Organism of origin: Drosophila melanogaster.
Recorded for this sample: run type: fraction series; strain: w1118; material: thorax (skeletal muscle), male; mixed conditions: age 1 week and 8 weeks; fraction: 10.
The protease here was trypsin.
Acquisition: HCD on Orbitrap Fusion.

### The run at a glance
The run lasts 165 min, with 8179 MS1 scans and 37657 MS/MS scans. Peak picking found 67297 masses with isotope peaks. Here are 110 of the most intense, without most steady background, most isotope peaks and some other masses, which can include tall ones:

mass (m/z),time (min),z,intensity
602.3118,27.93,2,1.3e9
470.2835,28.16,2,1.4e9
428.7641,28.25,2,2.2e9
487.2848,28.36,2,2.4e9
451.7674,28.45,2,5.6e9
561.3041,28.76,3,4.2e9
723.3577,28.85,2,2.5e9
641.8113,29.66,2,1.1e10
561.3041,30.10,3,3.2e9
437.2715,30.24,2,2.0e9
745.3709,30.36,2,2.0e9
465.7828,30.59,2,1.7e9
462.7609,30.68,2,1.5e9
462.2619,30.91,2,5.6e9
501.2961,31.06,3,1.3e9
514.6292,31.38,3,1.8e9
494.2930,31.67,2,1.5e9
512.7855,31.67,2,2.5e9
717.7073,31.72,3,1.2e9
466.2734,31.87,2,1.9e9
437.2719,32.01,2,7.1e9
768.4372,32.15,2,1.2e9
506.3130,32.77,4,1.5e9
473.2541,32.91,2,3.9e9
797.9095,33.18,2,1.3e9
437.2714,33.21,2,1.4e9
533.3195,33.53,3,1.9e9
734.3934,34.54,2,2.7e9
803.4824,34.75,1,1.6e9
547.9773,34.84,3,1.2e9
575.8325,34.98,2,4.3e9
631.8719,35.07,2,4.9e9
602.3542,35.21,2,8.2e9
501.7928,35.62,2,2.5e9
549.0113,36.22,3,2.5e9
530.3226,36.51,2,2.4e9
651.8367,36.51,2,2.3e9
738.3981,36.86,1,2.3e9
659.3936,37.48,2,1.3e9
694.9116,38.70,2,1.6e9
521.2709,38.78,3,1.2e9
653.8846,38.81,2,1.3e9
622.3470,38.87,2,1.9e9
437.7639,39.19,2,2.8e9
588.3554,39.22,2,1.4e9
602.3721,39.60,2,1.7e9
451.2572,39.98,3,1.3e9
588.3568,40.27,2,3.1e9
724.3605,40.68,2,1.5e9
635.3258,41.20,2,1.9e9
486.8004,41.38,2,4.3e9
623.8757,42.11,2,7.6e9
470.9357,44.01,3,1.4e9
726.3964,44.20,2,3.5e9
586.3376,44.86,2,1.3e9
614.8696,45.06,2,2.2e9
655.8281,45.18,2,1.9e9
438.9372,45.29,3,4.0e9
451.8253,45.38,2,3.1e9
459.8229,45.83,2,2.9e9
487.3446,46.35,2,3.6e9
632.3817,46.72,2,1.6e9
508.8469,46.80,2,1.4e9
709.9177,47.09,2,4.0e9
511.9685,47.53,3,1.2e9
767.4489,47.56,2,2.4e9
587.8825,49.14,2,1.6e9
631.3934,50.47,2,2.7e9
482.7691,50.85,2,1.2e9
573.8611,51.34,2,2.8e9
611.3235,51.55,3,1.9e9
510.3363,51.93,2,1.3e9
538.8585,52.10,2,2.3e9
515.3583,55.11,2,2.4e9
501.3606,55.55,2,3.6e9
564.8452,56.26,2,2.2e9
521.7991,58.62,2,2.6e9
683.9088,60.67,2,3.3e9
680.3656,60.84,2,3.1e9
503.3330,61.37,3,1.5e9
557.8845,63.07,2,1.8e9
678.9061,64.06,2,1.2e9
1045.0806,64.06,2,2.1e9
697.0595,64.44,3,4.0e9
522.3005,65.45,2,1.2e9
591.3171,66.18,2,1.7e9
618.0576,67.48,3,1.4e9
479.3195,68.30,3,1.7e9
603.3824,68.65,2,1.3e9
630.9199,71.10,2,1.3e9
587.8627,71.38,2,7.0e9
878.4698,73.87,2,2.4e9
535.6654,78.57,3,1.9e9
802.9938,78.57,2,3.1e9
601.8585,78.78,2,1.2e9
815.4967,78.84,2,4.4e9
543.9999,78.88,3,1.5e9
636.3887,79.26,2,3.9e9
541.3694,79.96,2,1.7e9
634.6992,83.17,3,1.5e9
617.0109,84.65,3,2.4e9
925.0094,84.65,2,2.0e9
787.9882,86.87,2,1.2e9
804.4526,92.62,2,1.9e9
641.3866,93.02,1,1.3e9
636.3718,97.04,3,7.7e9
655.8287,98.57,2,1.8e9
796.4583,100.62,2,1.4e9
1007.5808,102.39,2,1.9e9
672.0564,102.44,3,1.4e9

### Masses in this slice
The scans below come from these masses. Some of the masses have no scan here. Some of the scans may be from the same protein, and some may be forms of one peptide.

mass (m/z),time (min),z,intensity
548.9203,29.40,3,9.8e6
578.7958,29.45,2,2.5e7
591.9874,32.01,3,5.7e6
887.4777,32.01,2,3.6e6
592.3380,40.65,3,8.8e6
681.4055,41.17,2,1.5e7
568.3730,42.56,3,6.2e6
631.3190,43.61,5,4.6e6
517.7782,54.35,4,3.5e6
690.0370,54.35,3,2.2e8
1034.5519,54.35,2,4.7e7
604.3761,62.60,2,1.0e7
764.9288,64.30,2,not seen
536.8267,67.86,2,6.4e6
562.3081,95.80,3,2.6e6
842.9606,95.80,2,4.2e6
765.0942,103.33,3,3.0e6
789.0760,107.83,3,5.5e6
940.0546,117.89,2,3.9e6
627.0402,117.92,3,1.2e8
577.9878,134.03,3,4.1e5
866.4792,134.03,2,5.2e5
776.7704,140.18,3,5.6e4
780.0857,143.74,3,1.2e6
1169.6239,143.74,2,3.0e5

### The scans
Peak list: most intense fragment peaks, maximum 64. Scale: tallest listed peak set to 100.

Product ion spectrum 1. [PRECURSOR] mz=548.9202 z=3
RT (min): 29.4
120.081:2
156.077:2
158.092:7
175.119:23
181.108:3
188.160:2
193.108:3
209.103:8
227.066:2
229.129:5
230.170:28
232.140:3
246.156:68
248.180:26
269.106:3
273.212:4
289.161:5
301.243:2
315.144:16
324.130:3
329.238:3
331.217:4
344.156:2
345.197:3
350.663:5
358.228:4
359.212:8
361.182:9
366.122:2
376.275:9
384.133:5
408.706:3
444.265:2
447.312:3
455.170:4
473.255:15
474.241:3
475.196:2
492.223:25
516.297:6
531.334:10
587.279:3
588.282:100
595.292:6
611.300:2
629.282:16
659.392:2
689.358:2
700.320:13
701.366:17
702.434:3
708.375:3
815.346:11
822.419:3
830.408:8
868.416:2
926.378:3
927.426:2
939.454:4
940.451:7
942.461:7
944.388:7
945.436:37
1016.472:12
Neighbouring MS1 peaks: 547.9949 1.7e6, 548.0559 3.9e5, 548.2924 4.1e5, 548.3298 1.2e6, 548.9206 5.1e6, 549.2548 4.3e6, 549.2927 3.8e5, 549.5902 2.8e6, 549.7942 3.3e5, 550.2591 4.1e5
Top candidate: (tmt)-ENDIEDAHMDAR (confidence 99%)
Annotation:
| m/z | ion |
|---|---|
| 175.119 | y1 +R |
| 246.156 | y2 +A |
| 361.182 | y3 +D |
| 492.223 | y4 +M |
| 629.282 | y5 +H |
| 315.144 | y5 2+ |
| 700.320 | y6 +A |
| 350.663 | y6 2+ |
| 815.346 | y7 +D |
| 944.388 | y8 +E |
| 359.212 | b1 +(tmt)-E |
| 473.255 | b2 +N |
| 588.282 | b3 +D |
| 701.366 | b4 +I |
| 830.408 | b5 +E |
| 945.436 | b6 +D |
| 1016.472 | b7 +A |
| 158.092 | y1-NH3 |
| 229.129 | y2-NH3 |
| 344.156 | y3-NH3 |
| 475.196 | y4-NH3 |
| 926.378 | y8-H2O |
| 927.426 | b6-H2O |
| 331.217 | a1 |
| 181.108 | internal AH-CO |
| 209.103 | internal AH |
| 269.106 | internal HM |
| 324.130 | internal DAH |
| 384.133 | internal HMD |
| 455.170 | internal DAHM |
| 230.170 | tag ion |

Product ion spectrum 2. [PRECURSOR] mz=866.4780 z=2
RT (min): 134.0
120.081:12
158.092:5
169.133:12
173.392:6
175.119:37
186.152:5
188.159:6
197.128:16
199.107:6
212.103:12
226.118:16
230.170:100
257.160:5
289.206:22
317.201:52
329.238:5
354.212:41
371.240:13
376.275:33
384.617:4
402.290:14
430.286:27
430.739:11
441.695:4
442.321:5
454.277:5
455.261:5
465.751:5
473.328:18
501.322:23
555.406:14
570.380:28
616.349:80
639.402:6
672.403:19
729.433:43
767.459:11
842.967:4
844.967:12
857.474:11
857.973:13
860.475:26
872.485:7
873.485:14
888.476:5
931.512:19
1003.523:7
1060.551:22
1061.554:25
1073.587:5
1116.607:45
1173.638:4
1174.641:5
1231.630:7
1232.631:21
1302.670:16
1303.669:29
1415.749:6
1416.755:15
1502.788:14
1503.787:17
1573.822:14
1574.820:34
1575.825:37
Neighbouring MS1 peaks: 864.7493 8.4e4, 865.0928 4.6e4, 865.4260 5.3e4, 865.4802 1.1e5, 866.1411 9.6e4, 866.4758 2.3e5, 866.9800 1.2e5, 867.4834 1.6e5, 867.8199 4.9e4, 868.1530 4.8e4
Top candidate: (tmt)-SLADLMAELSTPVR (confidence 99%)
Annotation:
| m/z | ion |
|---|---|
| 175.119 | y1 +R |
| 371.240 | y3 +PV |
| 672.403 | y6 +LST |
| 872.485 | y8 +AE |
| 1003.523 | y9 +M |
| 1116.607 | y10 +L |
| 1231.630 | y11 +D |
| 1302.670 | y12 +A |
| 1415.749 | y13 +L |
| 317.201 | b1 +(tmt)-S |
| 430.286 | b2 +L |
| 501.322 | b3 +A |
| 616.349 | b4 +D |
| 729.433 | b5 +L |
| 860.475 | b6 +M |
| 931.512 | b7 +A |
| 1060.551 | b8 +E |
| 1173.638 | b9 +L |
| 158.092 | y1-NH3 |
| 257.160 | y2-NH3 |
| 354.212 | y3-NH3 |
| 454.277 | y4-H2O |
| 455.261 | y4-NH3 |
| 289.206 | a1 |
| 402.290 | a2 |
| 473.328 | a3 |
| 857.474 | precursor-H2O 2+ |
| 169.133 | internal PV-CO |
| 197.128 | internal PV |
| 199.107 | internal TP |
| 230.170 | tag ion |
| 857.973 | precursor-H2O 2+ 13C |
| 1061.554 | b8 13C |
| 1174.641 | b9 13C |

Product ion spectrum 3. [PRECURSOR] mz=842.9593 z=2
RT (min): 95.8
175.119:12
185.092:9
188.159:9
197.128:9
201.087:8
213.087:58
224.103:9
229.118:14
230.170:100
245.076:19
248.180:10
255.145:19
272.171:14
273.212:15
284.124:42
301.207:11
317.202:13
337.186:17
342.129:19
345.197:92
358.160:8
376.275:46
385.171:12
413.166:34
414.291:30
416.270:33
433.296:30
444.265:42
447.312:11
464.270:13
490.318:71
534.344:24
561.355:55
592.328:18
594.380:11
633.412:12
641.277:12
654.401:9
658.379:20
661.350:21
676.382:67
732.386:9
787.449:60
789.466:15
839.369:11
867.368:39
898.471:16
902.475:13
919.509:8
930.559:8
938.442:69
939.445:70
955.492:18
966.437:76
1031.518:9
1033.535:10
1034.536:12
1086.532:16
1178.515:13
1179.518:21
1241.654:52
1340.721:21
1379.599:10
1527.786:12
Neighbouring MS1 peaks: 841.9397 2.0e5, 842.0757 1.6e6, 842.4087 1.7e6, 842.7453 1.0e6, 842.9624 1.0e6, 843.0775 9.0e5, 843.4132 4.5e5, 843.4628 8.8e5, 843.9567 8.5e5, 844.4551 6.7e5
Top candidate: (tmt)-DVPLEDGMITLPR (confidence 99%)
Annotation:
| m/z | ion |
|---|---|
| 175.119 | y1 +R |
| 272.171 | y2 +P |
| 787.449 | y7 |
| 902.475 | y8 +D |
| 1031.518 | y9 +E |
| 1241.654 | y11 +PL |
| 1340.721 | y12 +V |
| 345.197 | b1 +(tmt)-D |
| 444.265 | b2 +V |
| 654.401 | b4 +PL |
| 898.471 | b6 +ED |
| 955.492 | b7 +G |
| 1086.532 | b8 +M |
| 255.145 | y2-NH3 |
| 317.202 | a1 |
| 416.270 | a2 |
| 358.160 | internal LED |
| 230.170 | tag ion |

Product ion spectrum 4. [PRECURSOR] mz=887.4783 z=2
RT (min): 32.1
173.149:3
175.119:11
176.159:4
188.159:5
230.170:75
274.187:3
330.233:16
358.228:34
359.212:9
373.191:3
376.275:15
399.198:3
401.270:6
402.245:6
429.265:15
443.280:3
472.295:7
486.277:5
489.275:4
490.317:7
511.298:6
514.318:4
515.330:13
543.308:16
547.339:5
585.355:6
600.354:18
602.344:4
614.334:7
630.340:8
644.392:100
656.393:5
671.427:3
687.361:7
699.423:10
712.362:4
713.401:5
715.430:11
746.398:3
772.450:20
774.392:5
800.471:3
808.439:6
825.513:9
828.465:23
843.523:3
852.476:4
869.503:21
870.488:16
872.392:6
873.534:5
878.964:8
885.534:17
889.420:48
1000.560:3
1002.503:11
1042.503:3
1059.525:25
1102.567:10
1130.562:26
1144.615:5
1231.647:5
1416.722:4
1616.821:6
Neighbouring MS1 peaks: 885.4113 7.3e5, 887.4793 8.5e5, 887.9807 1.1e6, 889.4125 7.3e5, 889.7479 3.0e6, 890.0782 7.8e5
Top candidate: (tmt)-QANSGSDLGAPGNK(tmt) (confidence 99%)
Annotation:
| m/z | ion |
|---|---|
| 376.275 | y1 +K(tmt) |
| 490.317 | y2 +N |
| 547.339 | y3 +G |
| 644.392 | y4 +P |
| 715.430 | y5 +A |
| 772.450 | y6 +G |
| 885.534 | y7 +L |
| 1000.560 | y8 +D |
| 1144.615 | y10 +GS |
| 1231.647 | y11 +S |
| 1416.722 | y13 +AN |
| 358.228 | b1 +(tmt)-Q |
| 429.265 | b2 +A |
| 543.308 | b3 +N |
| 630.340 | b4 +S |
| 687.361 | b5 +G |
| 774.392 | b6 +S |
| 889.420 | b7 +D |
| 1002.503 | b8 +L |
| 1059.525 | b9 +G |
| 1130.562 | b10 +A |
| 872.392 | b7-NH3 |
| 1042.503 | b9-NH3 |
| 330.233 | a1 |
| 401.270 | a2 |
| 602.344 | a4 |
| 746.398 | a6 |
| 1102.567 | a10 |
| 878.964 | precursor-NH3 2+ |
| 230.170 | tag ion |

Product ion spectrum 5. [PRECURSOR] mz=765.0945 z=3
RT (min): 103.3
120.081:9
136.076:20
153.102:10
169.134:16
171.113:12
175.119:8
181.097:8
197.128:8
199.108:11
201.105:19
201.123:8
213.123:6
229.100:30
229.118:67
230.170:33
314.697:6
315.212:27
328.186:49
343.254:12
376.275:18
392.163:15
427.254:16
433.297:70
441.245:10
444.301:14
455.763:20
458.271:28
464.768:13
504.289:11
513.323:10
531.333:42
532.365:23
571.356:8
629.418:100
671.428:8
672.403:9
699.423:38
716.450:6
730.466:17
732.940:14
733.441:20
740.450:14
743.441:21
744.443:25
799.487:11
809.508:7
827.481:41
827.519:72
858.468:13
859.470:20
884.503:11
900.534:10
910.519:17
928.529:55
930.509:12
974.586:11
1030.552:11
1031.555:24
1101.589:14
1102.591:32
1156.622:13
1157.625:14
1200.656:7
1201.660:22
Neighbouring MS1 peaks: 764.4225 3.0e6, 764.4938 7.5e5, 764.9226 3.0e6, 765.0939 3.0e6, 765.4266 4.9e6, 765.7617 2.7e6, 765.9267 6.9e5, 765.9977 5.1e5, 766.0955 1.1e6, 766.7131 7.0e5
Top candidate: (tmt)-LTSPAQTPMYFPTPVGK(tmt) (confidence 99%)
Annotation:
| m/z | ion |
|---|---|
| 376.275 | y1 +K(tmt) |
| 433.297 | y2 +G |
| 532.365 | y3 +V |
| 629.418 | y4 +P |
| 315.212 | y4 2+ |
| 730.466 | y5 +T |
| 827.519 | y6 +P |
| 974.586 | y7 +F |
| 343.254 | b1 +(tmt)-L |
| 444.301 | b2 +T |
| 531.333 | b3 +S |
| 699.423 | b5 +PA |
| 827.481 | b6 +Q |
| 928.529 | b7 +T |
| 1156.622 | b9 +PM |
| 809.508 | y6-H2O |
| 513.323 | b3-H2O |
| 910.519 | b7-H2O |
| 671.428 | a5 |
| 799.487 | a6 |
| 900.534 | a7 |
| 169.134 | internal PV-CO |
| 171.113 | internal TP-CO |
| 181.097 | internal TP-H2O |
| 197.128 | internal PV |
| 199.108 | internal TP |
| 201.105 | internal PM-CO |
| 229.100 | internal PM |
| 392.163 | internal PMY |
| 120.081 | immonium F |
| 136.076 | immonium Y |
| 230.170 | tag ion |
| 1157.625 | b9 13C |

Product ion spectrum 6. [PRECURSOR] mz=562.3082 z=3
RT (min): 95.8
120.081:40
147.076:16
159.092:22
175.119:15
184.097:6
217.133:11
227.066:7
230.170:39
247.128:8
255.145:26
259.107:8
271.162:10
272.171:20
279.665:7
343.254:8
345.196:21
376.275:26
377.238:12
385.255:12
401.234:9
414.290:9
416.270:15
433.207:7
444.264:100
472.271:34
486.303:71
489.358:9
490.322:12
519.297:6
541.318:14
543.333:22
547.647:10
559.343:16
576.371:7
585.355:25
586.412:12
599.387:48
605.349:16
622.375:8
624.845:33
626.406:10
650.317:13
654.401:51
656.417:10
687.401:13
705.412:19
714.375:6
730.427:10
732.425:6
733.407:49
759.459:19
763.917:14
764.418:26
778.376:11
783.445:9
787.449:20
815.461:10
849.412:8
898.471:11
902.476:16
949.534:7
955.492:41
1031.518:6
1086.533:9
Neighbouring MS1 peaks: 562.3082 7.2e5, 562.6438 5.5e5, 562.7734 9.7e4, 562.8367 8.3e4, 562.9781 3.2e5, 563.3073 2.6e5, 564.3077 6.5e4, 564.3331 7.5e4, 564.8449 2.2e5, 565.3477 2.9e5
Same neutral mass as scan 3, in a different charge state and at about the same time. Recurring here: that scan's b6, b7, b8, y1, y2, y7, y8 and y9.
Top candidate: (tmt)-DVPLEDGMITLPR (confidence 99%)
Annotation:
| m/z | ion |
|---|---|
| 175.119 | y1 +R |
| 272.171 | y2 +P |
| 385.255 | y3 +L |
| 486.303 | y4 +T |
| 599.387 | y5 +I |
| 730.427 | y6 +M |
| 787.449 | y7 +G |
| 902.476 | y8 +D |
| 1031.518 | y9 +E |
| 345.196 | b1 +(tmt)-D |
| 444.264 | b2 +V |
| 541.318 | b3 +P |
| 654.401 | b4 +L |
| 783.445 | b5 +E |
| 898.471 | b6 +D |
| 955.492 | b7 +G |
| 1086.533 | b8 +M |
| 255.145 | y2-NH3 |
| 416.270 | a2 |
| 626.406 | a4 |
| 230.170 | tag ion |

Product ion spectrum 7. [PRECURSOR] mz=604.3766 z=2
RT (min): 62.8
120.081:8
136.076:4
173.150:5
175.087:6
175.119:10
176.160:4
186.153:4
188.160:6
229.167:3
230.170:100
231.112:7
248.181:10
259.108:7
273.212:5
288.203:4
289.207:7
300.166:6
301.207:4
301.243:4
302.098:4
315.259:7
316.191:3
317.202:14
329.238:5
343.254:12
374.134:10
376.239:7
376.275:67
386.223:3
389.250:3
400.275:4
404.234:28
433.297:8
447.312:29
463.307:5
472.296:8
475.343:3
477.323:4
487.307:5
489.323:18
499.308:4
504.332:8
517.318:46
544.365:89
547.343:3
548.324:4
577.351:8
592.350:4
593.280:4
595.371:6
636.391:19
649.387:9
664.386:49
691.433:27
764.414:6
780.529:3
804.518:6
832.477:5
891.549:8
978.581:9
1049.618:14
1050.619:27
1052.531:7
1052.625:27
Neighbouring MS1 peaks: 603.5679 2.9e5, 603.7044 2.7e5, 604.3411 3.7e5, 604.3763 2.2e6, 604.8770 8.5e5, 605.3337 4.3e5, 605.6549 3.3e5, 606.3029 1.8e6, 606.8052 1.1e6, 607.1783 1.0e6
Top candidate: (tmt)-SSLFPAK(tmt) (confidence 99%)
Annotation:
| m/z | ion |
|---|---|
| 376.275 | y1 +K(tmt) |
| 447.312 | y2 +A |
| 544.365 | y3 +P |
| 691.433 | y4 +F |
| 804.518 | y5 +L |
| 891.549 | y6 +S |
| 317.202 | b1 +(tmt)-S |
| 404.234 | b2 +S |
| 517.318 | b3 +L |
| 664.386 | b4 +F |
| 832.477 | b6 +PA |
| 386.223 | b2-H2O |
| 499.308 | b3-H2O |
| 289.207 | a1 |
| 376.239 | a2 |
| 489.323 | a3 |
| 636.391 | a4 |
| 595.371 | precursor-H2O 2+ |
| 120.081 | immonium F |
| 230.170 | tag ion |

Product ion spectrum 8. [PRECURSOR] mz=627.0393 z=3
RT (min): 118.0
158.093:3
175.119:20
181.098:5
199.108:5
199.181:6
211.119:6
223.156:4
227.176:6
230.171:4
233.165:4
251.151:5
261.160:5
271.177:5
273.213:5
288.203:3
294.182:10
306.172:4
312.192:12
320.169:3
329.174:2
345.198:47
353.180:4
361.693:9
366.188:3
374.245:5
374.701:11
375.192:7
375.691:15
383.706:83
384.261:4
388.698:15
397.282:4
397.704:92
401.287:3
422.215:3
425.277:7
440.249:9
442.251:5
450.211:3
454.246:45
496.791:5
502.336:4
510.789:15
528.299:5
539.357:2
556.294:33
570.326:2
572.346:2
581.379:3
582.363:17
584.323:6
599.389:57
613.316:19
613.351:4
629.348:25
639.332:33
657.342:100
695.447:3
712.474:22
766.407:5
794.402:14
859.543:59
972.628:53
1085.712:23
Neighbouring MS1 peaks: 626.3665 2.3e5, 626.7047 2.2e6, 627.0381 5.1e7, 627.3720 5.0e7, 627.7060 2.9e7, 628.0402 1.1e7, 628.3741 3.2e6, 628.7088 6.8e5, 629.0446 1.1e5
Top candidate: (tmt)-DPNTHLIFLPTLLR (confidence 99%)
Annotation:
| m/z | ion |
|---|---|
| 175.119 | y1 +R |
| 288.203 | y2 +L |
| 401.287 | y3 +L |
| 502.336 | y4 +T |
| 599.389 | y5 +P |
| 712.474 | y6 +L |
| 859.543 | y7 +F |
| 972.628 | y8 +I |
| 1085.712 | y9 +L |
| 345.198 | b1 +(tmt)-D |
| 442.251 | b2 +P |
| 556.294 | b3 +N |
| 657.342 | b4 +T |
| 794.402 | b5 +H |
| 397.704 | b5 2+ |
| 454.246 | b6 2+ +L |
| 510.789 | b7 2+ +I |
| 584.323 | b8 2+ +F |
| 158.093 | y1-NH3 |
| 271.177 | y2-NH3 |
| 384.261 | y3-NH3 |
| 581.379 | y5-H2O |
| 582.363 | y5-NH3 |
| 695.447 | y6-NH3 |
| 639.332 | b4-H2O |
| 388.698 | b5-H2O 2+ |
| 528.299 | a3 |
| 629.348 | a4 |
| 766.407 | a5 |
| 181.098 | internal PT-H2O |
| 199.108 | internal PT |
| 199.181 | internal LI-CO |
| 223.156 | internal HL-CO |
| 227.176 | internal LI |
| 233.165 | internal IF-CO |
| 251.151 | internal HL |
| 261.160 | internal IF |
| 294.182 | internal LPT-H2O |
| 312.192 | internal LPT |
| 374.245 | internal LIF |
| 425.277 | internal LPTL |
| 450.211 | internal PNTH |
| 230.171 | tag ion |

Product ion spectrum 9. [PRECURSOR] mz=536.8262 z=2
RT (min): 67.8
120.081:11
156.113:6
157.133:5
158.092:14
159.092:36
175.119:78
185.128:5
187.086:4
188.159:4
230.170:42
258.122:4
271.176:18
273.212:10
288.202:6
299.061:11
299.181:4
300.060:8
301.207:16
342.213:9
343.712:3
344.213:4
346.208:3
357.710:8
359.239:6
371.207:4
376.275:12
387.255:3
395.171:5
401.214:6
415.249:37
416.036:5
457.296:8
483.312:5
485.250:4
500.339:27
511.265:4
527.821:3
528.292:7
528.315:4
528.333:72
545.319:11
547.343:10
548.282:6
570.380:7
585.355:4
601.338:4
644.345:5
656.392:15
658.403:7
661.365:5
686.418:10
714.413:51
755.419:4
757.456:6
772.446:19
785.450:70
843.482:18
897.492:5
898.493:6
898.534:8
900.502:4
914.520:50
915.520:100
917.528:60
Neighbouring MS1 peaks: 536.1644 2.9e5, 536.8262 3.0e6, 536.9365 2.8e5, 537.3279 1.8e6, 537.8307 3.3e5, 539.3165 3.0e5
Top candidate: (tmt)-ANIWALR (confidence 99%)
Annotation:
| m/z | ion |
|---|---|
| 175.119 | y1 +R |
| 288.202 | y2 +L |
| 359.239 | y3 +A |
| 545.319 | y4 +W |
| 658.403 | y5 +I |
| 772.446 | y6 +N |
| 301.207 | b1 +(tmt)-A |
| 415.249 | b2 +N |
| 528.333 | b3 +I |
| 714.413 | b4 +W |
| 785.450 | b5 +A |
| 898.534 | b6 +L |
| 158.092 | y1-NH3 |
| 271.176 | y2-NH3 |
| 342.213 | y3-NH3 |
| 528.292 | y4-NH3 |
| 755.419 | y6-NH3 |
| 273.212 | a1 |
| 387.255 | a2 |
| 500.339 | a3 |
| 686.418 | a4 |
| 757.456 | a5 |
| 527.821 | precursor-H2O 2+ |
| 528.315 | precursor-NH3 2+ |
| 157.133 | internal AL-CO |
| 185.128 | internal AL |
| 258.122 | internal WA |
| 371.207 | internal IWA |
| 485.250 | internal NIWA |
| 159.092 | immonium W |
| 230.170 | tag ion |

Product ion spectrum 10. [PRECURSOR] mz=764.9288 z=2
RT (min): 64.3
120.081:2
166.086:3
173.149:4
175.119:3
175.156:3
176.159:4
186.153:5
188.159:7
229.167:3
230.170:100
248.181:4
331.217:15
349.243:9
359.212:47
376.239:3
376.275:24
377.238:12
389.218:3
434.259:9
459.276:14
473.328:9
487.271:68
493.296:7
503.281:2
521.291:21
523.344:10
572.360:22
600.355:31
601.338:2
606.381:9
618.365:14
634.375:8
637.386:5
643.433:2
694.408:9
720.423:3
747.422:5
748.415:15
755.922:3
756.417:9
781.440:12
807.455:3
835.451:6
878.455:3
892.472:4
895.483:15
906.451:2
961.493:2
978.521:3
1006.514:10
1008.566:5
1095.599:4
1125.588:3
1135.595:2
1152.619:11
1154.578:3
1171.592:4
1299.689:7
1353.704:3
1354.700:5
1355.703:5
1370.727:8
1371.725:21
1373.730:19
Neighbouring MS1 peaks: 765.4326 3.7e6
Top candidate: (tmt)-FGSINSGNFK(tmt) (confidence 99%)
Annotation:
| m/z | ion |
|---|---|
| 376.275 | y1 +K(tmt) |
| 523.344 | y2 +F |
| 637.386 | y3 +N |
| 694.408 | y4 +G |
| 781.440 | y5 +S |
| 895.483 | y6 +N |
| 1008.566 | y7 +I |
| 1095.599 | y8 +S |
| 1152.619 | y9 +G |
| 377.238 | b1 +(tmt)-F |
| 434.259 | b2 +G |
| 521.291 | b3 +S |
| 634.375 | b4 +I |
| 748.415 | b5 +N |
| 835.451 | b6 +S |
| 892.472 | b7 +G |
| 1006.514 | b8 +N |
| 878.455 | y6-NH3 |
| 503.281 | b3-H2O |
| 349.243 | a1 |
| 493.296 | a3 |
| 606.381 | a4 |
| 720.423 | a5 |
| 807.455 | a6 |
| 978.521 | a8 |
| 755.922 | precursor-H2O 2+ |
| 756.417 | precursor-NH3 2+ |
| 120.081 | immonium F |
| 230.170 | tag ion |

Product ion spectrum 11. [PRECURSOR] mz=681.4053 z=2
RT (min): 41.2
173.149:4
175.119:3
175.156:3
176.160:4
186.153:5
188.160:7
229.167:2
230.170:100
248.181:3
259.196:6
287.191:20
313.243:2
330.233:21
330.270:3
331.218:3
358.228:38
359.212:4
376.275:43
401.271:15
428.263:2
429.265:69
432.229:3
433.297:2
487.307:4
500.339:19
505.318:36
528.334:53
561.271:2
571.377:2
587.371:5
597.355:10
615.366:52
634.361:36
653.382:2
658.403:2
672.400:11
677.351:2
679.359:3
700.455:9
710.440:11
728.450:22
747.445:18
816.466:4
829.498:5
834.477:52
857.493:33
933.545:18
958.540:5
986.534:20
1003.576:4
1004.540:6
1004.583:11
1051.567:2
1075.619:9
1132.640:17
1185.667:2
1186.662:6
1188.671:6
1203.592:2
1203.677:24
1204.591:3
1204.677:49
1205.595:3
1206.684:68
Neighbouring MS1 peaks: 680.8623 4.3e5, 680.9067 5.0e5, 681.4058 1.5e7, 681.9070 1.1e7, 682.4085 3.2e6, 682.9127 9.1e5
Top candidate: (tmt)-GAAVSIEEK(tmt) (confidence 99%)
Annotation:
| m/z | ion |
|---|---|
| 376.275 | y1 +K(tmt) |
| 505.318 | y2 +E |
| 634.361 | y3 +E |
| 747.445 | y4 +I |
| 834.477 | y5 +S |
| 933.545 | y6 +V |
| 1004.583 | y7 +A |
| 1075.619 | y8 +A |
| 287.191 | b1 +(tmt)-G |
| 358.228 | b2 +A |
| 429.265 | b3 +A |
| 528.334 | b4 +V |
| 615.366 | b5 +S |
| 728.450 | b6 +I |
| 857.493 | b7 +E |
| 986.534 | b8 +E |
| 487.307 | y2-H2O |
| 816.466 | y5-H2O |
| 597.355 | b5-H2O |
| 710.440 | b6-H2O |
| 259.196 | a1 |
| 330.233 | a2 |
| 401.271 | a3 |
| 500.339 | a4 |
| 587.371 | a5 |
| 700.455 | a6 |
| 829.498 | a7 |
| 958.540 | a8 |
| 672.400 | precursor-H2O 2+ |
| 230.170 | tag ion |

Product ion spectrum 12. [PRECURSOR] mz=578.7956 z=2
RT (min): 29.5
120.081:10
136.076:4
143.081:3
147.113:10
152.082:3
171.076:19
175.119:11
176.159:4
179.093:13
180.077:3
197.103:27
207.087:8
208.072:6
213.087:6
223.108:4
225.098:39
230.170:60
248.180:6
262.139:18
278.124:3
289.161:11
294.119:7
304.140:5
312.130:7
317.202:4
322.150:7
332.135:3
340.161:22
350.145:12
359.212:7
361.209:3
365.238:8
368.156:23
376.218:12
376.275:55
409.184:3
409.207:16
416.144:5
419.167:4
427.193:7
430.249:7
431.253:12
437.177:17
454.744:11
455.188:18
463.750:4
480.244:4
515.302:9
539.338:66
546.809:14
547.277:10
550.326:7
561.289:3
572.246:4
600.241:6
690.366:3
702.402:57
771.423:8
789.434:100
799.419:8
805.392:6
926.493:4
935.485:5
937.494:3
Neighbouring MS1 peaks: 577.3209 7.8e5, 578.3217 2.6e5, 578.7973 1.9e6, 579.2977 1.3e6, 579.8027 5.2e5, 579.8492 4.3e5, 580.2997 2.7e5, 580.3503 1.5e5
Top candidate: (ac)-TSHSYYK(tmt) (confidence 99%)
Annotation:
| m/z | ion |
|---|---|
| 376.275 | y1 +K(tmt) |
| 539.338 | y2 +Y |
| 702.402 | y3 +Y |
| 789.434 | y4 +S |
| 926.493 | y5 +H |
| 463.750 | y5 2+ |
| 368.156 | b3 +(ac)-TSH |
| 455.188 | b4 +S |
| 771.423 | y4-H2O |
| 454.744 | y5-H2O 2+ |
| 213.087 | b2-H2O |
| 350.145 | b3-H2O |
| 437.177 | b4-H2O |
| 600.241 | b5-H2O |
| 340.161 | a3 |
| 427.193 | a4 |
| 197.103 | internal SH-CO |
| 207.087 | internal SH-H2O |
| 225.098 | internal SH |
| 294.119 | internal SHS-H2O |
| 312.130 | internal SHS |
| 136.076 | immonium Y |
| 230.170 | tag ion |

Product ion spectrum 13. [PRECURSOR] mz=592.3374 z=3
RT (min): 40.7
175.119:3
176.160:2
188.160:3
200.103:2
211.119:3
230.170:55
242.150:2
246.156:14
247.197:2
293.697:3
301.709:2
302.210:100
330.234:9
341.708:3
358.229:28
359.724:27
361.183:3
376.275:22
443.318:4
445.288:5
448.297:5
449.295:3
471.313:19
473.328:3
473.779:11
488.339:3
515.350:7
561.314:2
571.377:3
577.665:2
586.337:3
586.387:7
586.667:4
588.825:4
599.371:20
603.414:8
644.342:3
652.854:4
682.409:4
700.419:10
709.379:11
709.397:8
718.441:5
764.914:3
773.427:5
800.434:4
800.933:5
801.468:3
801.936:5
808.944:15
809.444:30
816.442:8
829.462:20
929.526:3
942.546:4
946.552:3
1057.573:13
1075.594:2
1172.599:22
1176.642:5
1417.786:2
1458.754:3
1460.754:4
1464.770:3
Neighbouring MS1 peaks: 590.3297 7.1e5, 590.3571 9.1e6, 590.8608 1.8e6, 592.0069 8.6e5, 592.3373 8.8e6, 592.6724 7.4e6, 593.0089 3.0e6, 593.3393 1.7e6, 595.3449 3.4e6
Top candidate: (tmt)-QLQTELDDARK(tmt) (confidence 99%)
Annotation:
| m/z | ion |
|---|---|
| 376.275 | y1 +K(tmt) |
| 603.414 | y3 +AR |
| 302.210 | y3 2+ |
| 718.441 | y4 +D |
| 359.724 | y4 2+ |
| 946.552 | y6 +LD |
| 473.779 | y6 2+ |
| 1075.594 | y7 +E |
| 1176.642 | y8 +T |
| 588.825 | y8 2+ |
| 652.854 | y9 2+ +Q |
| 1417.786 | y10 +L |
| 709.397 | y10 2+ |
| 358.229 | b1 +(tmt)-Q |
| 471.313 | b2 +L |
| 599.371 | b3 +Q |
| 700.419 | b4 +T |
| 829.462 | b5 +E |
| 942.546 | b6 +L |
| 1057.573 | b7 +D |
| 1172.599 | b8 +D |
| 515.350 | y2-NH3 |
| 586.387 | y3-NH3 |
| 293.697 | y3-NH3 2+ |
| 816.442 | y5-NH3 |
| 929.526 | y6-NH3 |
| 644.342 | y9-NH3 2+ |
| 682.409 | b4-H2O |
| 330.234 | a1 |
| 443.318 | a2 |
| 571.377 | a3 |
| 801.468 | a5 |
| 586.337 | precursor-H2O 3+ |
| 586.667 | precursor-NH3 3+ |
| 242.150 | internal LQ |
| 230.170 | tag ion |

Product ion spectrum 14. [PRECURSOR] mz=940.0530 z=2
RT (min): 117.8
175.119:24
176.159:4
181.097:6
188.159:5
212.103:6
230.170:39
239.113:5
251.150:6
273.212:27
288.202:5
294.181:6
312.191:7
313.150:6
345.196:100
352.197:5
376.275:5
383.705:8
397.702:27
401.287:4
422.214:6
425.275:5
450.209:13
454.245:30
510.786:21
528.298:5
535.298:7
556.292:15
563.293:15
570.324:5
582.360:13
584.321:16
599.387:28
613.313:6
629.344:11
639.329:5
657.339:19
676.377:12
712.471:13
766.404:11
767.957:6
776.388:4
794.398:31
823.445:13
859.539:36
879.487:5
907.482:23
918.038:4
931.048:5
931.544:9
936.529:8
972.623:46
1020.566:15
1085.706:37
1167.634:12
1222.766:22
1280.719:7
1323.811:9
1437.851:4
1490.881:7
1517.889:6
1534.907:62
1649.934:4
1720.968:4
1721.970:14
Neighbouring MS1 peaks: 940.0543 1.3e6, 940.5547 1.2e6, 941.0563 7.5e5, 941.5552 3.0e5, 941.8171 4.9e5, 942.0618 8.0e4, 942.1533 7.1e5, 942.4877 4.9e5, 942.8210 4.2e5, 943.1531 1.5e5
Same neutral mass as scan 8, in a different charge state and at about the same time. Shared peaks include that scan's y1, y2, y3, y5, y6, y7, y8 and y9.
Top candidate: (tmt)-DPNTHLIFLPTLLR (confidence 99%)
Annotation:
| m/z | ion |
|---|---|
| 175.119 | y1 +R |
| 288.202 | y2 +L |
| 401.287 | y3 +L |
| 599.387 | y5 +PT |
| 712.471 | y6 +L |
| 859.539 | y7 +F |
| 972.623 | y8 +I |
| 1085.706 | y9 +L |
| 1222.766 | y10 +H |
| 1323.811 | y11 +T |
| 1437.851 | y12 +N |
| 1534.907 | y13 +P |
| 767.957 | y13 2+ |
| 345.196 | b1 +(tmt)-D |
| 556.292 | b3 +PN |
| 657.339 | b4 +T |
| 794.398 | b5 +H |
| 907.482 | b6 +L |
| 1020.566 | b7 +I |
| 510.786 | b7 2+ |
| 1167.634 | b8 +F |
| 584.321 | b8 2+ |
| 1280.719 | b9 +L |
| 582.360 | y5-NH3 |
| 1517.889 | y13-NH3 |
| 639.329 | b4-H2O |
| 776.388 | b5-H2O |
| 528.298 | a3 |
| 629.344 | a4 |
| 766.404 | a5 |
| 879.487 | a6 |
| 931.048 | precursor-H2O 2+ |
| 931.544 | precursor-NH3 2+ |
| 212.103 | internal PN |
| 239.113 | internal TH |
| 251.150 | internal HL |
| 294.181 | internal LPT-H2O |
| 312.191 | internal LPT |
| 313.150 | internal PNT |
| 352.197 | internal THL |
| 425.275 | internal LPTL |
| 450.209 | internal PNTH |
| 563.293 | internal PNTHL |
| 676.377 | internal PNTHLI |
| 230.170 | tag ion |

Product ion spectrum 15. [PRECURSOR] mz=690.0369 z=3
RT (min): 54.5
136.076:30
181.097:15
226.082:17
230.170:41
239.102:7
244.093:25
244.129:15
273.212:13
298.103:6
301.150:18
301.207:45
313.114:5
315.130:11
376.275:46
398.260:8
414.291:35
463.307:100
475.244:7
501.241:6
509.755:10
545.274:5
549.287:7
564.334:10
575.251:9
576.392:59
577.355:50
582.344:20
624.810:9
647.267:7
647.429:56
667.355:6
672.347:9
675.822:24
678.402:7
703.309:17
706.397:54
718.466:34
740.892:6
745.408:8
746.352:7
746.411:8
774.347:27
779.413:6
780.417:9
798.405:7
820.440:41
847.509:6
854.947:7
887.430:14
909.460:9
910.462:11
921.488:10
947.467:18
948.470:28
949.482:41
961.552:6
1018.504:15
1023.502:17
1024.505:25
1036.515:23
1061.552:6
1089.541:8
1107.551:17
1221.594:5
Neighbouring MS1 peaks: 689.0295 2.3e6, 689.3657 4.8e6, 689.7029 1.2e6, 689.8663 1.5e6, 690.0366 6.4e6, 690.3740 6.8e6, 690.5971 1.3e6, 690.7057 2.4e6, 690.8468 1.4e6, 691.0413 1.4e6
Top candidate: (tmt)-ALYENESANEAALSK(tmt) (confidence 99%)
Annotation:
| m/z | ion |
|---|---|
| 376.275 | y1 +K(tmt) |
| 463.307 | y2 +S |
| 576.392 | y3 +L |
| 647.429 | y4 +A |
| 718.466 | y5 +A |
| 847.509 | y6 +E |
| 961.552 | y7 +N |
| 301.207 | b1 +(tmt)-A |
| 414.291 | b2 +L |
| 577.355 | b3 +Y |
| 706.397 | b4 +E |
| 820.440 | b5 +N |
| 949.482 | b6 +E |
| 1036.515 | b7 +S |
| 1107.551 | b8 +A |
| 1221.594 | b9 +N |
| 1018.504 | b7-H2O |
| 1089.541 | b8-H2O |
| 273.212 | a1 |
| 678.402 | a4 |
| 921.488 | a6 |
| 226.082 | internal EN-H2O |
| 244.093 | internal EN |
| 315.130 | internal ANE |
| 136.076 | immonium Y |
| 230.170 | tag ion |

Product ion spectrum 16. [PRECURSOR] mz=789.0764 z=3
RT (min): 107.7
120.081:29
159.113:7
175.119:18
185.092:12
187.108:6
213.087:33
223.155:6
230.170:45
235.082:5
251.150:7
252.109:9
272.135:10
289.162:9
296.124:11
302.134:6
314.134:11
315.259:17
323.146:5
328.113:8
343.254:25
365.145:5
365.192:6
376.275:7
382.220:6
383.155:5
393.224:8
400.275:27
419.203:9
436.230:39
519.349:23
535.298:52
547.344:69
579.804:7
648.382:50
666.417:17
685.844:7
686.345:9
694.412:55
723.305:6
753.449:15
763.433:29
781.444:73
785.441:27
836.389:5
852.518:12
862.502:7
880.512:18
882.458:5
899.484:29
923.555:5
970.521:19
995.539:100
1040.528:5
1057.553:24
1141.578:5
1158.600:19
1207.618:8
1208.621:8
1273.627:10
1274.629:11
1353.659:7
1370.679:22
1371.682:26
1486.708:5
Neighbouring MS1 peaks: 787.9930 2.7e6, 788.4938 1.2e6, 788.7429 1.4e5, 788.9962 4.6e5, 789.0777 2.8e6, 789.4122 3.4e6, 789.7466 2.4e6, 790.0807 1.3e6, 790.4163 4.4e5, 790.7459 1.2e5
Top candidate: (tmt)-IGFFSVDPDTSANHLVFNR (confidence 99%)
Annotation:
| m/z | ion |
|---|---|
| 175.119 | y1 +R |
| 289.162 | y2 +N |
| 436.230 | y3 +F |
| 535.298 | y4 +V |
| 648.382 | y5 +L |
| 785.441 | y6 +H |
| 393.224 | y6 2+ |
| 899.484 | y7 +N |
| 970.521 | y8 +A |
| 1057.553 | y9 +S |
| 1158.600 | y10 +T |
| 579.804 | y10 2+ |
| 1273.627 | y11 +D |
| 1370.679 | y12 +P |
| 685.844 | y12 2+ |
| 343.254 | b1 +(tmt)-I |
| 400.275 | b2 +G |
| 547.344 | b3 +F |
| 694.412 | b4 +F |
| 781.444 | b5 +S |
| 880.512 | b6 +V |
| 995.539 | b7 +D |
| 1207.618 | b9 +PD |
| 272.135 | y2-NH3 |
| 419.203 | y3-NH3 |
| 882.458 | y7-NH3 |
| 1040.528 | y9-NH3 |
| 1141.578 | y10-NH3 |
| 1353.659 | y12-NH3 |
| 763.433 | b5-H2O |
| 862.502 | b6-H2O |
| 315.259 | a1 |
| 519.349 | a3 |
| 666.417 | a4 |
| 753.449 | a5 |
| 852.518 | a6 |
| 159.113 | internal SV-CO |
| 185.092 | internal DP-CO |
| 187.108 | internal SV |
| 213.087 | internal DP |
| 223.155 | internal HL-CO |
| 251.150 | internal HL |
| 252.109 | internal NH |
| 296.124 | internal PDT-H2O |
| 302.134 | internal SVD |
| 314.134 | internal PDT |
| 323.146 | internal ANH |
| 328.113 | internal DPD |
| 365.192 | internal NHL |
| 120.081 | immonium F |
| 230.170 | tag ion |
| 686.345 | y12 2+ 13C |
| 1208.621 | b9 13C |
| 1274.629 | y11 13C |
| 1371.682 | y12 13C |

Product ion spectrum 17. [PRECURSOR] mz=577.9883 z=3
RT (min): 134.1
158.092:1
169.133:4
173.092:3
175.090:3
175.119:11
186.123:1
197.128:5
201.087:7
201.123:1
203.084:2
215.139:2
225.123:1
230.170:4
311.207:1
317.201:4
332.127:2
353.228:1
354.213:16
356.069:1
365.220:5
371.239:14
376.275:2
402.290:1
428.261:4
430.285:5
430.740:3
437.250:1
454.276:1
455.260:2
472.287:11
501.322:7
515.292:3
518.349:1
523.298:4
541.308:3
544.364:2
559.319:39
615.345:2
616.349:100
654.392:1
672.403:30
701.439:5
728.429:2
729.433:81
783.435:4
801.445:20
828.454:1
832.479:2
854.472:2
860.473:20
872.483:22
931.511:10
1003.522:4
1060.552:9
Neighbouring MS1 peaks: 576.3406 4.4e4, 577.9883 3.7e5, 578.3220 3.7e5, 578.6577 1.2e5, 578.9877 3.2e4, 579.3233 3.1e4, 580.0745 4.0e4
The same neutral mass as scan 2, in a different charge state and at about the same time. Recurring here: that scan's b6, b7, b8, y1, y3, y6, y8 and y9.
Top candidate: (tmt)-SLADLMAELSTPVR (confidence 99%)
Annotation:
| m/z | ion |
|---|---|
| 175.119 | y1 +R |
| 371.239 | y3 +PV |
| 186.123 | y3 2+ |
| 472.287 | y4 +T |
| 559.319 | y5 +S |
| 672.403 | y6 +L |
| 801.445 | y7 +E |
| 872.483 | y8 +A |
| 1003.522 | y9 +M |
| 317.201 | b1 +(tmt)-S |
| 430.285 | b2 +L |
| 501.322 | b3 +A |
| 616.349 | b4 +D |
| 729.433 | b5 +L |
| 860.473 | b6 +M |
| 931.511 | b7 +A |
| 1060.552 | b8 +E |
| 158.092 | y1-NH3 |
| 353.228 | y3-H2O |
| 354.213 | y3-NH3 |
| 454.276 | y4-H2O |
| 455.260 | y4-NH3 |
| 541.308 | y5-H2O |
| 654.392 | y6-H2O |
| 783.435 | y7-H2O |
| 854.472 | y8-H2O |
| 402.290 | a2 |
| 701.439 | a5 |
| 832.479 | a6 |
| 169.133 | internal PV-CO |
| 173.092 | internal AE-CO |
| 175.090 | internal MA-CO |
| 197.128 | internal PV |
| 201.087 | internal AE |
| 201.123 | internal LS |
| 203.084 | internal MA |
| 332.127 | internal MAE |
| 230.170 | tag ion |

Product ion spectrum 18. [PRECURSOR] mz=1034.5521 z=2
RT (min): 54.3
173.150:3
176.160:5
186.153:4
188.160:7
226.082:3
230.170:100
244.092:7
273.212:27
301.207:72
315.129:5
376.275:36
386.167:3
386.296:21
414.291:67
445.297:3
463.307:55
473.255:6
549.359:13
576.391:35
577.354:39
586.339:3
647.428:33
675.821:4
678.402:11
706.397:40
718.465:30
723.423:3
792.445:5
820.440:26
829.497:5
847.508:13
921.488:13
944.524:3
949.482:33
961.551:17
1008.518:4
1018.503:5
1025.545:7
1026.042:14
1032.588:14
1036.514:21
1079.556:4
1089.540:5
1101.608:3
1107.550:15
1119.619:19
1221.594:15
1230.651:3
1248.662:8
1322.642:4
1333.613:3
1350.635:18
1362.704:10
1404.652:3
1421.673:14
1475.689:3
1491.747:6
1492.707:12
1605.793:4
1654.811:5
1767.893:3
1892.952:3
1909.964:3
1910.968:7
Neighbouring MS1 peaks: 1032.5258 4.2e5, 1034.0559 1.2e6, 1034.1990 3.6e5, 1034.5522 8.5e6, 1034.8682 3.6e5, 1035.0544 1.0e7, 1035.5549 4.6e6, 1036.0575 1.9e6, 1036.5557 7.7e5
The same neutral mass as scan 15, in a different charge state and at about the same time. Shared peaks include that scan's b9, y1, y2, y3, y4, y5, y6 and y7.
Top candidate: (tmt)-ALYENESANEAALSK(tmt) (confidence 99%)
Annotation:
| m/z | ion |
|---|---|
| 376.275 | y1 +K(tmt) |
| 463.307 | y2 +S |
| 576.391 | y3 +L |
| 647.428 | y4 +A |
| 718.465 | y5 +A |
| 847.508 | y6 +E |
| 961.551 | y7 +N |
| 1032.588 | y8 +A |
| 1119.619 | y9 +S |
| 1248.662 | y10 +E |
| 1362.704 | y11 +N |
| 1491.747 | y12 +E |
| 1654.811 | y13 +Y |
| 1767.893 | y14 +L |
| 301.207 | b1 +(tmt)-A |
| 414.291 | b2 +L |
| 577.354 | b3 +Y |
| 706.397 | b4 +E |
| 820.440 | b5 +N |
| 949.482 | b6 +E |
| 1036.514 | b7 +S |
| 1107.550 | b8 +A |
| 1221.594 | b9 +N |
| 1350.635 | b10 +E |
| 1421.673 | b11 +A |
| 1492.707 | b12 +A |
| 1605.793 | b13 +L |
| 445.297 | y2-H2O |
| 829.497 | y6-H2O |
| 944.524 | y7-NH3 |
| 1101.608 | y9-H2O |
| 1230.651 | y10-H2O |
| 1018.503 | b7-H2O |
| 1089.540 | b8-H2O |
| 1333.613 | b10-NH3 |
| 1404.652 | b11-NH3 |
| 1475.689 | b12-NH3 |
| 273.212 | a1 |
| 386.296 | a2 |
| 549.359 | a3 |
| 678.402 | a4 |
| 792.445 | a5 |
| 921.488 | a6 |
| 1008.518 | a7 |
| 1079.556 | a8 |
| 1322.642 | a10 |
| 1025.545 | precursor-H2O 2+ |
| 1026.042 | precursor-NH3 2+ |
| 226.082 | internal EN-H2O |
| 244.092 | internal EN |
| 315.129 | internal ANE |
| 386.167 | internal ANEA |
| 230.170 | tag ion |

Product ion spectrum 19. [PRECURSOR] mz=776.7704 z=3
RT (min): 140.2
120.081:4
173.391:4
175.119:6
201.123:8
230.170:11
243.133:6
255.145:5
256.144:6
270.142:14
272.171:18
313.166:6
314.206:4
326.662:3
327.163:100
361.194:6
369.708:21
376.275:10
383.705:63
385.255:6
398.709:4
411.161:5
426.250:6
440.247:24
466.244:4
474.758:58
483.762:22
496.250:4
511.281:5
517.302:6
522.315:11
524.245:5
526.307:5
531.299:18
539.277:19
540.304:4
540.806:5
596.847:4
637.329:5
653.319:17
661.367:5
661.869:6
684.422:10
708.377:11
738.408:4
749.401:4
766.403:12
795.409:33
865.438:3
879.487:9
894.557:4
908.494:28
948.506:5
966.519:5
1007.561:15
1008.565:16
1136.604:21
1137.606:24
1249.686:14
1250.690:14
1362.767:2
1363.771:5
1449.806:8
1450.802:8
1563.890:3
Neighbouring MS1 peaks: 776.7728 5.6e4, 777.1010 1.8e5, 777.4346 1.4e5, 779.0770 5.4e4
Top candidate: (tmt)-DGHNLLSLLEVLSGEHLPR (confidence 99%)
Annotation:
| m/z | ion |
|---|---|
| 175.119 | y1 +R |
| 272.171 | y2 +P |
| 385.255 | y3 +L |
| 522.315 | y4 +H |
| 708.377 | y6 +GE |
| 795.409 | y7 +S |
| 908.494 | y8 +L |
| 1007.561 | y9 +V |
| 1136.604 | y10 +E |
| 1249.686 | y11 +L |
| 1362.767 | y12 +L |
| 1449.806 | y13 +S |
| 539.277 | b3 +(tmt)-DGH |
| 270.142 | b3 2+ |
| 653.319 | b4 +N |
| 327.163 | b4 2+ |
| 766.403 | b5 +L |
| 383.705 | b5 2+ |
| 879.487 | b6 +L |
| 440.247 | b6 2+ |
| 966.519 | b7 +S |
| 483.762 | b7 2+ |
| 540.304 | b8 2+ +L |
| 596.847 | b9 2+ +L |
| 661.367 | b10 2+ +E |
| 255.145 | y2-NH3 |
| 948.506 | b7-H2O |
| 474.758 | b7-H2O 2+ |
| 531.299 | b8-H2O 2+ |
| 511.281 | a3 |
| 738.408 | a5 |
| 201.123 | internal LS |
| 243.133 | internal LE |
| 314.206 | internal LLS |
| 411.161 | internal SGEH |
| 230.170 | tag ion |
| 540.806 | b8 2+ 13C |
| 661.869 | b10 2+ 13C |
| 1008.565 | y9 13C |
| 1137.606 | y10 13C |
| 1250.690 | y11 13C |
| 1450.802 | y13 13C |

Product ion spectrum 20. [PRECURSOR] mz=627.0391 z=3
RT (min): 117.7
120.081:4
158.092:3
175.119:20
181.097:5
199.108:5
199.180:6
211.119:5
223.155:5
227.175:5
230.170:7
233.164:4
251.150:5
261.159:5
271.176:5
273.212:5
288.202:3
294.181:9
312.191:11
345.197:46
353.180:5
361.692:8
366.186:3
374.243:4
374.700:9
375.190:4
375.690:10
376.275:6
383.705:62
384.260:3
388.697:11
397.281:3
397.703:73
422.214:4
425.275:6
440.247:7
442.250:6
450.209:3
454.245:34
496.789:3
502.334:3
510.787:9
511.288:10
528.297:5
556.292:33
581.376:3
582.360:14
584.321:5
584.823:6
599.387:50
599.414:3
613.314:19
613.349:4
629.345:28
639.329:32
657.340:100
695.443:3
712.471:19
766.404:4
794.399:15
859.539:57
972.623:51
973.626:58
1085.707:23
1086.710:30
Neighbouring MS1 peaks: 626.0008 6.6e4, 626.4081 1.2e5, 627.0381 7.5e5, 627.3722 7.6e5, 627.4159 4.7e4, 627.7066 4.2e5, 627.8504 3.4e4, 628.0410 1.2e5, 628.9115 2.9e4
Same precursor as scan 8 and at about the same time. Recurring here: that scan's y1, y2, y4, y5, y6, y7, y8 and y9.
Top candidate: (tmt)-DPNTHLIFLPTLLR (confidence 99%)
Annotation:
| m/z | ion |
|---|---|
| 175.119 | y1 +R |
| 288.202 | y2 +L |
| 502.334 | y4 +TL |
| 599.387 | y5 +P |
| 712.471 | y6 +L |
| 859.539 | y7 +F |
| 972.623 | y8 +I |
| 1085.707 | y9 +L |
| 345.197 | b1 +(tmt)-D |
| 442.250 | b2 +P |
| 556.292 | b3 +N |
| 657.340 | b4 +T |
| 794.399 | b5 +H |
| 397.703 | b5 2+ |
| 454.245 | b6 2+ +L |
| 510.787 | b7 2+ +I |
| 584.321 | b8 2+ +F |
| 158.092 | y1-NH3 |
| 271.176 | y2-NH3 |
| 384.260 | y3-NH3 |
| 581.376 | y5-H2O |
| 582.360 | y5-NH3 |
| 695.443 | y6-NH3 |
| 639.329 | b4-H2O |
| 388.697 | b5-H2O 2+ |
| 528.297 | a3 |
| 629.345 | a4 |
| 766.404 | a5 |
| 181.097 | internal PT-H2O |
| 199.108 | internal PT |
| 199.180 | internal LI-CO |
| 223.155 | internal HL-CO |
| 227.175 | internal LI |
| 233.164 | internal IF-CO |
| 251.150 | internal HL |
| 261.159 | internal IF |
| 294.181 | internal LPT-H2O |
| 312.191 | internal LPT |
| 374.243 | internal LIF |
| 425.275 | internal LPTL |
| 450.209 | internal PNTH |
| 120.081 | immonium F |
| 230.170 | tag ion |
| 511.288 | b7 2+ 13C |
| 584.823 | b8 2+ 13C |
| 973.626 | y8 13C |
| 1086.710 | y9 13C |

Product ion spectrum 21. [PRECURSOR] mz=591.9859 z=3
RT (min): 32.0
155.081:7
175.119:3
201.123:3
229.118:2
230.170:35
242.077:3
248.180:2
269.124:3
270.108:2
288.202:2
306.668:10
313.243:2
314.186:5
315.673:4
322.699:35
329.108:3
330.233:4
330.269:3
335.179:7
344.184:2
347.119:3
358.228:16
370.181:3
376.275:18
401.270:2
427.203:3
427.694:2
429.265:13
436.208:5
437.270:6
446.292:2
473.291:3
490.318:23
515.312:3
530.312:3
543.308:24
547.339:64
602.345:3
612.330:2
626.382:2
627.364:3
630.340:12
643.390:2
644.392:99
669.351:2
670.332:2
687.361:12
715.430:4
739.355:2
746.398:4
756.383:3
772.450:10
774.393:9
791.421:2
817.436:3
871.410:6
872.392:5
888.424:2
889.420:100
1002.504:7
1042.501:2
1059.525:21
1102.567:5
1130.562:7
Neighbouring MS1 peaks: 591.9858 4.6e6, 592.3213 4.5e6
Same neutral mass as scan 4, in a different charge state and at about the same time. Recurring here: that scan's b9, b10, y1, y2, y3, y4, y5 and y6.
Top candidate: (tmt)-QANSGSDLGAPGNK(tmt) (confidence 99%)
Annotation:
| m/z | ion |
|---|---|
| 376.275 | y1 +K(tmt) |
| 490.318 | y2 +N |
| 547.339 | y3 +G |
| 644.392 | y4 +P |
| 322.699 | y4 2+ |
| 715.430 | y5 +A |
| 772.450 | y6 +G |
| 358.228 | b1 +(tmt)-Q |
| 429.265 | b2 +A |
| 543.308 | b3 +N |
| 630.340 | b4 +S |
| 687.361 | b5 +G |
| 774.393 | b6 +S |
| 889.420 | b7 +D |
| 1002.504 | b8 +L |
| 1059.525 | b9 +G |
| 1130.562 | b10 +A |
| 473.291 | y2-NH3 |
| 530.312 | y3-NH3 |
| 626.382 | y4-H2O |
| 627.364 | y4-NH3 |
| 314.186 | y4-NH3 2+ |
| 612.330 | b4-H2O |
| 669.351 | b5-H2O |
| 670.332 | b5-NH3 |
| 756.383 | b6-H2O |
| 871.410 | b7-H2O |
| 872.392 | b7-NH3 |
| 1042.501 | b9-NH3 |
| 330.233 | a1 |
| 401.270 | a2 |
| 515.312 | a3 |
| 602.345 | a4 |
| 746.398 | a6 |
| 1102.567 | a10 |
| 155.081 | internal PG |
| 201.123 | internal DL-CO |
| 229.118 | internal DL |
| 269.124 | internal PGN |
| 347.119 | internal SGSD |
| 230.170 | tag ion |

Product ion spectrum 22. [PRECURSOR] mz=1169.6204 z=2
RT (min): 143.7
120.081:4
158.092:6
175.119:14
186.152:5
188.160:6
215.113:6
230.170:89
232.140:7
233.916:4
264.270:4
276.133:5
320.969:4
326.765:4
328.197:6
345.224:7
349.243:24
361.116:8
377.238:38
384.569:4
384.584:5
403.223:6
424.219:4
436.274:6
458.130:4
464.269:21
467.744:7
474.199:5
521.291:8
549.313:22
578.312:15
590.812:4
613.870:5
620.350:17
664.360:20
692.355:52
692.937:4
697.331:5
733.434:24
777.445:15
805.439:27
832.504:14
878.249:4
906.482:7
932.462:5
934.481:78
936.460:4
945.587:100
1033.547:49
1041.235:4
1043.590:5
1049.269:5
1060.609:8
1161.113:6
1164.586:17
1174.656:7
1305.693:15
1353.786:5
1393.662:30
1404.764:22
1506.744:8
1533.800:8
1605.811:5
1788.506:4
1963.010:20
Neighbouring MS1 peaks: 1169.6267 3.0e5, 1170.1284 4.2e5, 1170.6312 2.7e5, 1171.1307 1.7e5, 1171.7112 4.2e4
Top candidate: (tmt)-FSGGNLEVMNDLVLAGFLGR (confidence 99%)
Annotation:
| m/z | ion |
|---|---|
| 175.119 | y1 +R |
| 232.140 | y2 +G |
| 345.224 | y3 +L |
| 549.313 | y5 +GF |
| 620.350 | y6 +A |
| 733.434 | y7 +L |
| 832.504 | y8 +V |
| 945.587 | y9 +L |
| 1060.609 | y10 +D |
| 1174.656 | y11 +N |
| 1305.693 | y12 +M |
| 1404.764 | y13 +V |
| 1533.800 | y14 +E |
| 377.238 | b1 +(tmt)-F |
| 464.269 | b2 +S |
| 521.291 | b3 +G |
| 578.312 | b4 +G |
| 692.355 | b5 +N |
| 805.439 | b6 +L |
| 934.481 | b7 +E |
| 1033.547 | b8 +V |
| 1164.586 | b9 +M |
| 1393.662 | b11 +ND |
| 1506.744 | b12 +L |
| 1605.811 | b13 +V |
| 158.092 | y1-NH3 |
| 215.113 | y2-NH3 |
| 328.197 | y3-NH3 |
| 1043.590 | y10-NH3 |
| 349.243 | a1 |
| 436.274 | a2 |
| 664.360 | a5 |
| 777.445 | a6 |
| 906.482 | a7 |
| 1161.113 | precursor-NH3 2+ |
| 276.133 | internal AGF |
| 361.116 | internal MND |
| 474.199 | internal EVMN |
| 120.081 | immonium F |
| 230.170 | tag ion |

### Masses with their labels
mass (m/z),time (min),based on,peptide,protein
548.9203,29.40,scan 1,(tmt)-ENDIEDAHMDAR,"Uncharacterized protein, isoform C (A0A4D6K3L8)"
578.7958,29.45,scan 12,(ac)-TSHSYYK(tmt),shot
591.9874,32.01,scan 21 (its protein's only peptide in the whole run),(tmt)-QANSGSDLGAPGNK(tmt),Sec16 (rests on one peptide)
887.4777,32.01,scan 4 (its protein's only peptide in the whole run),(tmt)-QANSGSDLGAPGNK(tmt),Sec16 (rests on one peptide)
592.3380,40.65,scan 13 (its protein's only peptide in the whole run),(tmt)-QLQTELDDARK(tmt),Wrb (rests on one peptide)
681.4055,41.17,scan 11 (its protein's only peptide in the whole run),(tmt)-GAAVSIEEK(tmt),Gyf (rests on one peptide)
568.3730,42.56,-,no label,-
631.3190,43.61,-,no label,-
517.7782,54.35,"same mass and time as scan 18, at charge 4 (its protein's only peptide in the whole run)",(tmt)-ALYENESANEAALSK(tmt),Dhrs4 (rests on one peptide)
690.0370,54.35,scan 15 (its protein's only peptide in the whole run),(tmt)-ALYENESANEAALSK(tmt),Dhrs4 (rests on one peptide)
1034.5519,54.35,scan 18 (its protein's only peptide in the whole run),(tmt)-ALYENESANEAALSK(tmt),Dhrs4 (rests on one peptide)
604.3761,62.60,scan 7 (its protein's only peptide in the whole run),(tmt)-SSLFPAK(tmt),nito (rests on one peptide)
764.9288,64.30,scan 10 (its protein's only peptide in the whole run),(tmt)-FGSINSGNFK(tmt),CG9588 (rests on one peptide)
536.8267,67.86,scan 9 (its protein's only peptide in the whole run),(tmt)-ANIWALR,Mtap (rests on one peptide)
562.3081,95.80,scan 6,(tmt)-DVPLEDGMITLPR,"Uncharacterized protein, isoform C (A0A4D6K3L8)"
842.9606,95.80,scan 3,(tmt)-DVPLEDGMITLPR,"Uncharacterized protein, isoform C (A0A4D6K3L8)"
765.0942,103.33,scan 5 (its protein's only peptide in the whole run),(tmt)-LTSPAQTPMYFPTPVGK(tmt),FI16632p1 (H0RNE8) (rests on one peptide)
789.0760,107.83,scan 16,(tmt)-IGFFSVDPDTSANHLVFNR,GlnRS
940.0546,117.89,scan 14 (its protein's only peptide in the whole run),(tmt)-DPNTHLIFLPTLLR,Thioredoxin domain-containing protein 17 (Q9VMQ9) (rests on one peptide)
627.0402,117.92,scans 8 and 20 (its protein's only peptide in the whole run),(tmt)-DPNTHLIFLPTLLR,Thioredoxin domain-containing protein 17 (Q9VMQ9) (rests on one peptide)
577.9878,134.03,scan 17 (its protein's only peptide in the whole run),(tmt)-SLADLMAELSTPVR,Atg5 (rests on one peptide)
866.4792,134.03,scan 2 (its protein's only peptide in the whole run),(tmt)-SLADLMAELSTPVR,Atg5 (rests on one peptide)
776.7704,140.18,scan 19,(tmt)-DGHNLLSLLEVLSGEHLPR,shot
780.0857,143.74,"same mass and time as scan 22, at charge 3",(tmt)-FSGGNLEVMNDLVLAGFLGR,Mtpalpha
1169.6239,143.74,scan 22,(tmt)-FSGGNLEVMNDLVLAGFLGR,Mtpalpha

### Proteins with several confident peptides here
- Scans 1, 3 and 6: 2 peptides of Uncharacterized protein, isoform C (Dmel\CG9706, A0A4D6K3L8). These scans cover residues 214-226 and 248-259 of its 530 residues.
- Scans 12 and 19: 2 peptides of Short stop, isoform A (shot, A1Z9J1). These scans cover residues 2-8 and 178-196 of its 5501 residues.